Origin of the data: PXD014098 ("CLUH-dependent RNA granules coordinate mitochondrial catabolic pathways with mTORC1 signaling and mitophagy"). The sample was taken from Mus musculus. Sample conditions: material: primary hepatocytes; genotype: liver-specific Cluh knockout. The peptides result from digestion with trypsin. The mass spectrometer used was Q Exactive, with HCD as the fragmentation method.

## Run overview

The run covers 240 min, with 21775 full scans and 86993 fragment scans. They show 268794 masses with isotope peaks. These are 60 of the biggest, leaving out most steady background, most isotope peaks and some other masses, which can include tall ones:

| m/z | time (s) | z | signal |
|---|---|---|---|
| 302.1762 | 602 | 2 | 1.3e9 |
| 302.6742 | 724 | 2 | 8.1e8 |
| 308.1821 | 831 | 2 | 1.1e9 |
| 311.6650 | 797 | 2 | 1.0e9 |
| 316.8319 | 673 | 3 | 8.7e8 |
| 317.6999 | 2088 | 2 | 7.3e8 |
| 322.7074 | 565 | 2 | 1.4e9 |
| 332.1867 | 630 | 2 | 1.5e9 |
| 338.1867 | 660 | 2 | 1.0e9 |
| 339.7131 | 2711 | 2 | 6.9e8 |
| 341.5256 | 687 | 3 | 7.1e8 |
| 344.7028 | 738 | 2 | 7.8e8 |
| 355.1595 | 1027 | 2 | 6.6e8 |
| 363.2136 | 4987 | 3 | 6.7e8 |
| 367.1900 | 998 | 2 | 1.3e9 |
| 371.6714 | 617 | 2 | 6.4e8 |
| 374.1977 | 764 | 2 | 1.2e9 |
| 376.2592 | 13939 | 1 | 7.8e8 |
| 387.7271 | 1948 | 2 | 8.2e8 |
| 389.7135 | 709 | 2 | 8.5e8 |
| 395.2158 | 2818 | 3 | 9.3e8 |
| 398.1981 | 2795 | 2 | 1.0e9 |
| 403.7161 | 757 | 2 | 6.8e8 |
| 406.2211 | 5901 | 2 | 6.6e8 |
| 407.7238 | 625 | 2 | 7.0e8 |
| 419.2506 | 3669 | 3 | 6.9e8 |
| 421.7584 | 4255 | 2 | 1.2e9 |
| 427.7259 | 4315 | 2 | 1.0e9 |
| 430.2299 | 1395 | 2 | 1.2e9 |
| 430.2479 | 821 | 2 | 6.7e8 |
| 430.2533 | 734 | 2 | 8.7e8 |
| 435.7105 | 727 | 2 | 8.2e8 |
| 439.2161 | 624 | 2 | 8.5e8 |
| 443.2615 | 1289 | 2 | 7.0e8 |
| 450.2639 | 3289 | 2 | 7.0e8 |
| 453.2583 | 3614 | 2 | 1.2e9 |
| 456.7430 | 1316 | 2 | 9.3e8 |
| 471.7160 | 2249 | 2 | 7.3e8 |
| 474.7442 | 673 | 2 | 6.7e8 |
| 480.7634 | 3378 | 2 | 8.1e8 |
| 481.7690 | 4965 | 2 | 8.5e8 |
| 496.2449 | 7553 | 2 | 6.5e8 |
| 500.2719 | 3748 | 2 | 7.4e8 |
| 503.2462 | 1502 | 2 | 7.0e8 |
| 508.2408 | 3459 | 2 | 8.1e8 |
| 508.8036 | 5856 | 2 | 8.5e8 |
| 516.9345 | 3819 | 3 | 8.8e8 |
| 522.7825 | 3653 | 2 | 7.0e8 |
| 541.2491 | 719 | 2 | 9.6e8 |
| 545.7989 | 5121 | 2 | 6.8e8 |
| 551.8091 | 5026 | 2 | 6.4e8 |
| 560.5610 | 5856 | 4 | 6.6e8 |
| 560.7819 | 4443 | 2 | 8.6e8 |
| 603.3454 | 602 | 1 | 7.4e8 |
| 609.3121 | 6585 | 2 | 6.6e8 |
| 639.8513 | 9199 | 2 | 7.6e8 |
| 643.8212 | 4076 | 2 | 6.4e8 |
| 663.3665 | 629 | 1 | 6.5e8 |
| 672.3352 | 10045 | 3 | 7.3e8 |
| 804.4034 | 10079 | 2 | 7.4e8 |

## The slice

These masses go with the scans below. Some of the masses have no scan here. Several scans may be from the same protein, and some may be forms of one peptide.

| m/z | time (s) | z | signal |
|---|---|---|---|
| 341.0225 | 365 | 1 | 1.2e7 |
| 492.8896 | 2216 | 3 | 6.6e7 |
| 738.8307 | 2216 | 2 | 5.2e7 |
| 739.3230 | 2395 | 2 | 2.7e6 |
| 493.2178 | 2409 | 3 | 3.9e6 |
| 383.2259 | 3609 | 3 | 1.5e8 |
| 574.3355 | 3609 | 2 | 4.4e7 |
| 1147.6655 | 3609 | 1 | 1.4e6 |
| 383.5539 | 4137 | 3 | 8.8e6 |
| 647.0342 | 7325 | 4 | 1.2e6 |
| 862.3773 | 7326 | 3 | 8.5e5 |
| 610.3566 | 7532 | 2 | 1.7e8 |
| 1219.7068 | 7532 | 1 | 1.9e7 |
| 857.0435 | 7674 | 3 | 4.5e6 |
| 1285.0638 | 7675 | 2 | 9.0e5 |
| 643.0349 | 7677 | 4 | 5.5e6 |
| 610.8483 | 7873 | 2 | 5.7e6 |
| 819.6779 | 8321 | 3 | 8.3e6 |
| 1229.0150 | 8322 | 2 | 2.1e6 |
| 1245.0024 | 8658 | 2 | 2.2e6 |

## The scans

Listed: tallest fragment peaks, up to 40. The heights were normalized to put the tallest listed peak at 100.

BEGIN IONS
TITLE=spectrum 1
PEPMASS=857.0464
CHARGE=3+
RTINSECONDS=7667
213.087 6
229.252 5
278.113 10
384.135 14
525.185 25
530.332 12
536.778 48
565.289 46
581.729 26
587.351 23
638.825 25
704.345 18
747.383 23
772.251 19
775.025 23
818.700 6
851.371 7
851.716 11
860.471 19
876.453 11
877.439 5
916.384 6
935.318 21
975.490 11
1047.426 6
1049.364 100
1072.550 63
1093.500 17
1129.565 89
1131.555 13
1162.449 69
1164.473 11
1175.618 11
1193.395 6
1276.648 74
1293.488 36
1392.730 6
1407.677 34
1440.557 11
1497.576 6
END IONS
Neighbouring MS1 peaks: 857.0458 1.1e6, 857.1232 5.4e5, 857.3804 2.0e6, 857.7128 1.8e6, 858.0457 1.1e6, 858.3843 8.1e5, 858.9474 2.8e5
Best candidate: DMHGDSEYNIMFGPDIC(+57.02)GPGTKK
Confidence: 0.99
Protein: Calreticulin (Calr, P14211)
Identified fragments:
- y(5), 530.332
- y(6), 587.351
- y(7), 747.383
- y(8), 860.471
- y(9), 975.490
- y(10), 1072.550
- y(10)^2, 536.778
- y(11), 1129.565
- y(11)^2, 565.289
- y(12), 1276.648
- y(12)^2, 638.825
- y(13), 1407.677
- y(13)^2, 704.345
- y(20)^2, 1093.500
- y(21)^3, 775.025
- y(22)^3, 818.700
- b(3), 384.135
- b(7), 772.251
- b(8), 935.318
- b(9), 1049.364
- b(9)^2, 525.185
- b(10), 1162.449
- b(10)^2, 581.729
- b(11), 1293.488
- b(12), 1440.557
- b(13), 1497.576
- p-NH3^3, 851.371
- internal PD, 213.087
- internal YN, 278.113

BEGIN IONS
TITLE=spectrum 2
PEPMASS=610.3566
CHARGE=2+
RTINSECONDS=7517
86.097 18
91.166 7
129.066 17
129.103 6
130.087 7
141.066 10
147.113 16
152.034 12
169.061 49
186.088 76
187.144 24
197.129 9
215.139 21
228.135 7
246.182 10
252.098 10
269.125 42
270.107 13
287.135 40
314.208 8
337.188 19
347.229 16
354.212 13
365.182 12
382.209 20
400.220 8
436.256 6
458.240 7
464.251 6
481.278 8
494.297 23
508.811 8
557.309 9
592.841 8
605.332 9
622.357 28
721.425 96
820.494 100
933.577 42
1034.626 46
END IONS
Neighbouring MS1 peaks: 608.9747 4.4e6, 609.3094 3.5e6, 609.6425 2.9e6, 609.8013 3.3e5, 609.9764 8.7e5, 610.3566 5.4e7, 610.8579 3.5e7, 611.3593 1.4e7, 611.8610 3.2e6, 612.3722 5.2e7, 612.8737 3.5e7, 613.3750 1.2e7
Best candidate: GQTLVVQFTVK
Confidence: 0.99
Protein: Calreticulin (Calr, P14211)
Identified fragments:
- y(1), 147.113
- y(2), 246.182
- y(3), 347.229
- y(4), 494.297
- y(5), 622.357
- y(6), 721.425
- y(7), 820.494
- y(8), 933.577
- y(9), 1034.626
- b(2), 186.088
- b(3), 287.135
- b(4), 400.220
- y(1)-H2O, 129.103
- y(1)-NH3, 130.087
- y(5)-NH3, 605.332
- y(9)-H2O^2, 508.811
- b(2)-NH3, 169.061
- b(3)-H2O, 269.125
- b(3)-NH3, 270.107
- b(4)-H2O, 382.209
- b(5)-H2O, 481.278
- internal TL-CO, 187.144
- internal TL-H2O, 197.129
- internal TL, 215.139
- internal VQ, 228.135
- internal TLV, 314.208
- imm(L/I), 86.097

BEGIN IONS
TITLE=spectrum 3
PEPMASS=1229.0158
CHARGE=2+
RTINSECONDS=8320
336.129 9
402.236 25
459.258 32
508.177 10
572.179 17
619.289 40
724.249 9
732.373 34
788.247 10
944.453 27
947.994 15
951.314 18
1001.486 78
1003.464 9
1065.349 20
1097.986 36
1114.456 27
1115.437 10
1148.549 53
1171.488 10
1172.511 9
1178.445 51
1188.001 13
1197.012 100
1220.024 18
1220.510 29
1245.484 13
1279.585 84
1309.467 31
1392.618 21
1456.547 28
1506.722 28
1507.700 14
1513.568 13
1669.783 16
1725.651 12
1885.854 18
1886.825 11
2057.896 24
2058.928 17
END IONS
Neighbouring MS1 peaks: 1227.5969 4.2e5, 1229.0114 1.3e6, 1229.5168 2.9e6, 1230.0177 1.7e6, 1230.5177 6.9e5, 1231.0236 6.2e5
Best candidate: DM(+15.99)HGDSEYNIMFGPDIC(+57.02)GPGTK
Confidence: 0.99
Protein: Calreticulin (Calr, P14211)
Identified fragments:
- y(4), 402.236
- y(5), 459.258
- y(6), 619.289
- y(7), 732.373
- y(9), 944.453
- y(10), 1001.486
- y(11), 1148.549
- y(12), 1279.585
- y(14), 1506.722
- y(15), 1669.783
- y(17), 1885.854
- y(19), 2057.896
- y(20)^2, 1097.986
- y(21)^2, 1171.488
- b(5), 572.179
- b(7), 788.247
- b(8), 951.314
- b(9), 1065.349
- b(10), 1178.445
- b(11), 1309.467
- b(12), 1456.547
- b(13), 1513.568
- b(15), 1725.651
- b(3)-CH4SO, 336.129
- b(5)-CH4SO, 508.177
- b(11)-CH4SO, 1245.484
- p-CH4SO^2, 1197.012
- p-H2O^2, 1220.024
- p-NH3^2, 1220.510

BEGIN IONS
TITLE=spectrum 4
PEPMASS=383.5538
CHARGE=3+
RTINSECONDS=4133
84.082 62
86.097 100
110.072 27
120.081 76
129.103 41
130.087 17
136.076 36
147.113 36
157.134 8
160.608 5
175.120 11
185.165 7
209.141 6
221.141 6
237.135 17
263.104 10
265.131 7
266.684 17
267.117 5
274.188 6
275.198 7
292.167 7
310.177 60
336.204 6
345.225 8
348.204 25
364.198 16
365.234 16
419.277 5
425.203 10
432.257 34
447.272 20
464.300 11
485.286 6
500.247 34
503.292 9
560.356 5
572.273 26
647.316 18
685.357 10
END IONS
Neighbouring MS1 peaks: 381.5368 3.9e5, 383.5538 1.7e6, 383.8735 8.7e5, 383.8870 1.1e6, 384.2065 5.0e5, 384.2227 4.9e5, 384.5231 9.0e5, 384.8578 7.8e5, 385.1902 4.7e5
Best candidate: KVHVIFN(+0.98)YK
Confidence: 0.99
Protein: Calreticulin (Calr, P14211)
Identified fragments:
- y(1), 147.113
- y(2), 310.177
- y(3), 425.203
- y(4), 572.273
- y(5), 685.357
- b(3), 365.234
- b(4), 464.300
- y(1)-H2O, 129.103
- y(1)-NH3, 130.087
- y(2)-H2O, 292.167
- b(3)-NH3, 348.204
- b(4)-NH3, 447.272
- b(5)-NH3, 560.356
- internal VH-CO, 209.141
- internal VH, 237.135
- internal FN(+0.98), 263.104
- internal VHV, 336.204
- imm(K-NH3), 84.082
- imm(L/I), 86.097
- imm(H), 110.072
- imm(F), 120.081
- imm(Y), 136.076

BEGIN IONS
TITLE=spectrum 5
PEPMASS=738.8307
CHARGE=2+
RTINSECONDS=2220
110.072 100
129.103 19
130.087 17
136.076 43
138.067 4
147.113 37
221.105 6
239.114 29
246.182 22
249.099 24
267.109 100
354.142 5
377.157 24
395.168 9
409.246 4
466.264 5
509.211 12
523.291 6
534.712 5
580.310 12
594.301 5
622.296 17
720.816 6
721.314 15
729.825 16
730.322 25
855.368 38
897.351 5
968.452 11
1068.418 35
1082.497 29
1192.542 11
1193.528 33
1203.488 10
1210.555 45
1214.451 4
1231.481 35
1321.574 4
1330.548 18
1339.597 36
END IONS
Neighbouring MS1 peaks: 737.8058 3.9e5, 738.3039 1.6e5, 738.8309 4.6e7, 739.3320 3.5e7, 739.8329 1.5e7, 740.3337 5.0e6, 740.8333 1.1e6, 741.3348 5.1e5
Best candidate: HEQNIDC(+57.02)GGGYVK
Confidence: 0.99
Protein: Calreticulin (Calr, P14211)
Identified fragments:
- y(1), 147.113
- y(2), 246.182
- y(3), 409.246
- y(4), 466.264
- y(5), 523.291
- y(6), 580.310
- y(8), 855.368
- y(9), 968.452
- y(10), 1082.497
- y(11), 1210.555
- y(12), 1339.597
- b(2), 267.109
- b(3), 395.168
- b(4), 509.211
- b(5), 622.296
- b(7), 897.351
- b(10), 1068.418
- b(10)^2, 534.712
- b(11), 1231.481
- b(12), 1330.548
- y(1)-H2O, 129.103
- y(1)-NH3, 130.087
- y(11)-H2O, 1192.542
- y(11)-NH3, 1193.528
- b(2)-H2O, 249.099
- b(3)-H2O, 377.157
- b(11)-NH3, 1214.451
- a(2), 239.114
- a(5), 594.301
- a(11), 1203.488
- p-H2O^2, 729.825
- p-NH3^2, 730.322
- imm(H), 110.072
- imm(Y), 136.076

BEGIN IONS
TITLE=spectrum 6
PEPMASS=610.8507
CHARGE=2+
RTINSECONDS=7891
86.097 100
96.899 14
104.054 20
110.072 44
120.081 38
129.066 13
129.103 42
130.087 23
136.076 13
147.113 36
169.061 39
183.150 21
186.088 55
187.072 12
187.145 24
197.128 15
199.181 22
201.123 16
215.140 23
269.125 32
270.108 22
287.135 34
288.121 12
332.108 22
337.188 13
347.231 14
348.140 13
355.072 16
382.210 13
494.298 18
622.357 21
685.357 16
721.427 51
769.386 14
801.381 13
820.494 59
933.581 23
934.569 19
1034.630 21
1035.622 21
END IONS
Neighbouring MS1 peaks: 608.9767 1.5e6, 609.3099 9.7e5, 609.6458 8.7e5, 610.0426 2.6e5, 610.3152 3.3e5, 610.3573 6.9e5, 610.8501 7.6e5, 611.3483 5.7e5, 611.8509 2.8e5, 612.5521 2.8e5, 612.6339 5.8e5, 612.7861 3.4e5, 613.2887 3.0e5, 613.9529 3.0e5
Best candidate: GQTLVVQFTVK selected as M+1
Confidence: 0.90
Protein: Calreticulin (Calr, P14211)
Identified fragments:
- y(1), 147.113
- y(3), 347.231
- y(4), 494.298
- y(5), 622.357
- y(6), 721.427
- y(7), 820.494
- y(8), 933.581
- y(9), 1034.630
- b(2), 186.088
- b(3), 287.135
- y(1)-H2O, 129.103
- y(1)-NH3, 130.087
- b(2)-NH3, 169.061
- b(3)-H2O, 269.125
- b(3)-NH3, 270.108
- b(4)-H2O, 382.210
- internal TL-CO, 187.145
- internal TL-H2O, 197.128
- internal TV, 201.123
- internal TL, 215.140
- imm(L/I), 86.097
- imm(F), 120.081

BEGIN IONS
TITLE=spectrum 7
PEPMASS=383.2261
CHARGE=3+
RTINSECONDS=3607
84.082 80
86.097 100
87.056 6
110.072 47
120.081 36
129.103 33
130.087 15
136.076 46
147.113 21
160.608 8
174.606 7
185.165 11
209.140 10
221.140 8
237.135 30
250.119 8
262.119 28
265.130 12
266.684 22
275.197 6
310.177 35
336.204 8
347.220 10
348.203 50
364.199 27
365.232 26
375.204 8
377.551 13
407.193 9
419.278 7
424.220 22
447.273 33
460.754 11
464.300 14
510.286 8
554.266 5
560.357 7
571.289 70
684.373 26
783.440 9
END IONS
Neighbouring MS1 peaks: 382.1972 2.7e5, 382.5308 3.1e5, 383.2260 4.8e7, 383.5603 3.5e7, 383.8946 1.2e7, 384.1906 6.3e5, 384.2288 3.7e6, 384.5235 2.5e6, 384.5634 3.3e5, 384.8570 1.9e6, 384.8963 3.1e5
Relative to scan 4, this peptide measures about 0.98 Da lighter. Recurring here: scan 4's b(3), b(4), y(1) and y(2). Shifted by that mass: scan 4's y(3) to 424.220, y(4) to 571.289, y(5) to 684.373.
Best candidate: KVHVIFNYK
Confidence: 0.99
Protein: Calreticulin (Calr, P14211)
Identified fragments:
- y(1), 147.113
- y(2), 310.177
- y(3), 424.220
- y(4), 571.289
- y(5), 684.373
- y(6), 783.440
- y(7)^2, 460.754
- y(8)^2, 510.286
- b(3), 365.232
- b(4), 464.300
- y(1)-H2O, 129.103
- y(1)-NH3, 130.087
- y(3)-NH3, 407.193
- y(4)-NH3, 554.266
- b(3)-H2O, 347.220
- b(3)-NH3, 348.203
- b(3)-NH3^2, 174.606
- b(4)-NH3, 447.273
- b(5)-NH3, 560.357
- p-NH3^3, 377.551
- internal VH-CO, 209.140
- internal VH, 237.135
- internal FN, 262.119
- internal VHV, 336.204
- internal IFN, 375.204
- imm(K-NH3), 84.082
- imm(L/I), 86.097
- imm(N), 87.056
- imm(H), 110.072
- imm(F), 120.081
- imm(Y), 136.076

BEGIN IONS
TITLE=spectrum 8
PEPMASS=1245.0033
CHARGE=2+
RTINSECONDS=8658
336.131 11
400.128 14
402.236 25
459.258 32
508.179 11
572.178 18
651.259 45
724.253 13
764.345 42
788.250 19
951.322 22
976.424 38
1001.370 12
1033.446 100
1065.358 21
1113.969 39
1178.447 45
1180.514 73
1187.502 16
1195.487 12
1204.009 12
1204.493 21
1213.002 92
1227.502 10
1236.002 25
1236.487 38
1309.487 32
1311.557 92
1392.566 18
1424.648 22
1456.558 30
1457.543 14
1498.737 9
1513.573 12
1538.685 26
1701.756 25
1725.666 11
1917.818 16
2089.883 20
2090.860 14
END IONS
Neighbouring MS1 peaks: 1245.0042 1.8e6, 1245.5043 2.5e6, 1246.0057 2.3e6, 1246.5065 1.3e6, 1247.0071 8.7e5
Best candidate: no peptide assigned

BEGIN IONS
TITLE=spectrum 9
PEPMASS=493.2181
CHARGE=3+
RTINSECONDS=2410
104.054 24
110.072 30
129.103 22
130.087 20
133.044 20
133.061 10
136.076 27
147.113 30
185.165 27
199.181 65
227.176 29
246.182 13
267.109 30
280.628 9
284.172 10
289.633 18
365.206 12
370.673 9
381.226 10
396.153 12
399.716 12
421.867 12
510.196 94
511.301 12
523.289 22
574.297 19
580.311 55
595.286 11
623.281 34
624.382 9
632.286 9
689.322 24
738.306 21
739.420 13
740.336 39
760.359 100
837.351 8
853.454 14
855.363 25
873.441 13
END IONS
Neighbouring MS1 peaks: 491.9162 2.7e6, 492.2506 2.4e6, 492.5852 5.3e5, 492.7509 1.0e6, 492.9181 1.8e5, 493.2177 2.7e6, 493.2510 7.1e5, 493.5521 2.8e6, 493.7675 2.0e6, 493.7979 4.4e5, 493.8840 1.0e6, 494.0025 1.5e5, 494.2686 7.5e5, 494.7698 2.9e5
Compared with scan 5, this peptide measures about 0.99 Da heavier. Recurring here: that scan's b(2), y(1), y(2), y(5), y(6) and y(8). Moved by the same mass: that scan's b(3) to 396.153, b(4) to 510.196, b(5) to 623.281.
Best candidate: HEQ(+0.98)NIDC(+57.02)GGGYVK
Confidence: 0.90
Also possible: HEQN(+0.98)IDC(+57.02)GGGYVK (0.10)
The site of the modification is ambiguous.
Protein: Calreticulin (Calr, P14211)
Identified fragments (best match):
- y(1), 147.113
- y(2), 246.182
- y(5), 523.289
- y(6), 580.311
- y(7), 740.336
- y(7)^2, 370.673
- y(8), 855.363
- b(2), 267.109
- b(3), 396.153
- b(4), 510.196
- b(5), 623.281
- b(6), 738.306
- y(1)-H2O, 129.103
- y(1)-NH3, 130.087
- y(8)-H2O, 837.351
- a(5), 595.286
- imm(H), 110.072
- imm(C(cam)), 133.044
- imm(Y), 136.076

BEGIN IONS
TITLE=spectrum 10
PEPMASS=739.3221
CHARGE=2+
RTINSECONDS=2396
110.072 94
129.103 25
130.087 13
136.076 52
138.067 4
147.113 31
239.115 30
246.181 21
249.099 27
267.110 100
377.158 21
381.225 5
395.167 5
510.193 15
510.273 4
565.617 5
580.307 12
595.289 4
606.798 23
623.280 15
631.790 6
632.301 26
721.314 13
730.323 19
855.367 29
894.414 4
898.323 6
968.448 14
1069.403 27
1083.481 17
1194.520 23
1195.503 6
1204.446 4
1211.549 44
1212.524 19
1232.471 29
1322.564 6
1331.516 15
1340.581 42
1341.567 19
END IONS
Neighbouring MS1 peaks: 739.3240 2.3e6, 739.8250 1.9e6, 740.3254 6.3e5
Same neutral mass as scan 9, in a different charge state and at about the same time. A modification may sit on another residue here, which would move the fragments between the two sites. Recurring here: that scan's b(2), b(4), b(5), y(1), y(2), y(6) and y(8).
Best candidate: HEQN(+0.98)IDC(+57.02)GGGYVK
Confidence: 0.99
Protein: Calreticulin (Calr, P14211)
Identified fragments:
- y(1), 147.113
- y(2), 246.181
- y(6), 580.307
- y(8), 855.367
- y(9), 968.448
- y(10), 1083.481
- y(11), 1211.549
- y(12), 1340.581
- b(2), 267.110
- b(3), 395.167
- b(4), 510.193
- b(5), 623.280
- b(7), 898.323
- b(10), 1069.403
- b(11), 1232.471
- b(12), 1331.516
- y(1)-H2O, 129.103
- y(1)-NH3, 130.087
- y(11)-NH3, 1194.520
- y(12)-H2O, 1322.564
- b(2)-H2O, 249.099
- b(3)-H2O, 377.158
- a(2), 239.115
- p-H2O^2, 730.323
- imm(H), 110.072
- imm(Y), 136.076

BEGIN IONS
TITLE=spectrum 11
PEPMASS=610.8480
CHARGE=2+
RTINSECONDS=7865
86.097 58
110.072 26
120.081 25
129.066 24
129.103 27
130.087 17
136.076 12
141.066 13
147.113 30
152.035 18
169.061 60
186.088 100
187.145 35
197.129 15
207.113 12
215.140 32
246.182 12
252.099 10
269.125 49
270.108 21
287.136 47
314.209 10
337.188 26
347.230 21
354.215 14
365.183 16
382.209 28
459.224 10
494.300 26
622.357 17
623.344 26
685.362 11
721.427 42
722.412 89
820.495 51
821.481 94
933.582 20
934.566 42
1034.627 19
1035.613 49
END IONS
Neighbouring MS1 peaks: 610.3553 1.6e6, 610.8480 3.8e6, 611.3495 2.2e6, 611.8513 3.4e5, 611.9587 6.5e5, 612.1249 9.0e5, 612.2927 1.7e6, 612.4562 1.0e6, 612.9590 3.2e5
Against scan 2, this peptide measures about 0.98 Da heavier. The peaks in common include scan 2's b(2), b(3), y(1), y(2), y(3) and y(4). Moved by the same mass: scan 2's y(5) to 623.344, y(6) to 722.412, y(7) to 821.481, y(8) to 934.566, y(9) to 1035.613.
Best candidate: GQTLVVQ(+0.98)FTVK
Confidence: 0.95
Protein: Calreticulin (Calr, P14211)
Identified fragments:
- y(1), 147.113
- y(2), 246.182
- y(3), 347.230
- y(4), 494.300
- y(5), 623.344
- y(6), 722.412
- y(7), 821.481
- y(8), 934.566
- y(9), 1035.613
- b(2), 186.088
- b(3), 287.136
- y(1)-H2O, 129.103
- y(1)-NH3, 130.087
- b(2)-NH3, 169.061
- b(3)-H2O, 269.125
- b(3)-NH3, 270.108
- b(4)-H2O, 382.209
- internal TL-CO, 187.145
- internal TL-H2O, 197.129
- internal TL, 215.140
- internal TLV, 314.209
- imm(L/I), 86.097
- imm(F), 120.081

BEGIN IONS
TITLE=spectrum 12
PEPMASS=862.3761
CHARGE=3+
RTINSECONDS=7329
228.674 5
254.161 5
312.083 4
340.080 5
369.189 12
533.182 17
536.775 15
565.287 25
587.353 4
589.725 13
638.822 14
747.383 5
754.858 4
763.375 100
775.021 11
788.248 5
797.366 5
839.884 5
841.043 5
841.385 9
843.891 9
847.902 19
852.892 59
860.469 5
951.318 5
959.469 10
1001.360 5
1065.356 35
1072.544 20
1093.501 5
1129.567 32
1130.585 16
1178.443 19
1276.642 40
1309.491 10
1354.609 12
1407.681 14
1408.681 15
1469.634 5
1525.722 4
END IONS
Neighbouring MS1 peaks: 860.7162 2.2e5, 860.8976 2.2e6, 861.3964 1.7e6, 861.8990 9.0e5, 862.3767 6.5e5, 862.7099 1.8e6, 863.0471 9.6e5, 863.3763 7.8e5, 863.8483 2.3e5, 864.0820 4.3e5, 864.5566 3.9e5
Relative to scan 1, the neutral mass is about 15.99 Da heavier. Shared peaks include that scan's y(10)^2, y(11), y(11)^2, y(12), y(12)^2, y(13), y(20)^2 and y(21)^3. Shifted by that mass, divided by the ion's charge: scan 1's b(7) to 788.248, b(8) to 951.318, b(9) to 1065.356, b(9)^2 to 533.182, b(10) to 1178.443.
Best candidate: DM(+15.99)HGDSEYNIMFGPDIC(+57.02)GPGTKK
Confidence: 0.99
Protein: Calreticulin (Calr, P14211)
Identified fragments:
- y(6), 587.353
- y(7), 747.383
- y(8), 860.469
- y(10), 1072.544
- y(10)^2, 536.775
- y(11), 1129.567
- y(11)^2, 565.287
- y(12), 1276.642
- y(12)^2, 638.822
- y(13), 1407.681
- y(20)^2, 1093.501
- y(21)^3, 775.021
- b(7), 788.248
- b(8), 951.318
- b(9), 1065.356
- b(9)^2, 533.182
- b(10), 1178.443
- b(10)^2, 589.725
- b(11), 1309.491
- b(9)-CH4SO, 1001.360
- p-CH4SO^3, 841.043
- p-CH4SO^3+i, 841.385
- y(13)+i, 1408.681

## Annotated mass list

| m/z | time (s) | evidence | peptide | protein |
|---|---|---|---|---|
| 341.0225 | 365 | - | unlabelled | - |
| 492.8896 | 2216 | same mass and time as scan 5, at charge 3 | HEQNIDC(+57.02)GGGYVK | Calr |
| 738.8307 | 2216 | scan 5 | HEQNIDC(+57.02)GGGYVK | Calr |
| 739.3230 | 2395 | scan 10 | HEQN(+0.98)IDC(+57.02)GGGYVK | Calr |
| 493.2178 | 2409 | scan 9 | HEQ(+0.98)NIDC(+57.02)GGGYVK (site uncertain) | Calr |
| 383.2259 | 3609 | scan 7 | KVHVIFNYK | Calr |
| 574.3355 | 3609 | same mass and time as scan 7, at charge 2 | KVHVIFNYK | Calr |
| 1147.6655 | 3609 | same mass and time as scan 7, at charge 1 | KVHVIFNYK | Calr |
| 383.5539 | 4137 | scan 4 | KVHVIFN(+0.98)YK | Calr |
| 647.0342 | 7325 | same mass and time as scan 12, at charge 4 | DM(+15.99)HGDSEYNIMFGPDIC(+57.02)GPGTKK | Calr |
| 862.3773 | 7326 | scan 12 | DM(+15.99)HGDSEYNIMFGPDIC(+57.02)GPGTKK | Calr |
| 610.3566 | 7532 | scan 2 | GQTLVVQFTVK | Calr |
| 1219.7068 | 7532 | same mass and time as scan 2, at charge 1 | GQTLVVQFTVK | Calr |
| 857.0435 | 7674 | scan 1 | DMHGDSEYNIMFGPDIC(+57.02)GPGTKK | Calr |
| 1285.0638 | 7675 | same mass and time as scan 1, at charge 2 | DMHGDSEYNIMFGPDIC(+57.02)GPGTKK | Calr |
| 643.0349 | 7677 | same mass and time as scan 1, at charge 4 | DMHGDSEYNIMFGPDIC(+57.02)GPGTKK | Calr |
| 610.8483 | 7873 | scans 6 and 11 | GQTLVVQ(+0.98)FTVK | Calr |
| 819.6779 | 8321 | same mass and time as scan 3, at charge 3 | DM(+15.99)HGDSEYNIMFGPDIC(+57.02)GPGTK | Calr |
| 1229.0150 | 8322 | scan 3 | DM(+15.99)HGDSEYNIMFGPDIC(+57.02)GPGTK | Calr |
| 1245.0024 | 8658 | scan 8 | unlabelled | - |

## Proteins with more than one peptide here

- Scans 1, 2, 3, 4, 5, 6, 7, 9, 10, 11 and 12: 5 peptides of Calreticulin (Calr, P14211). These scans cover residues 88-111 and 121-151 of its 416 residues.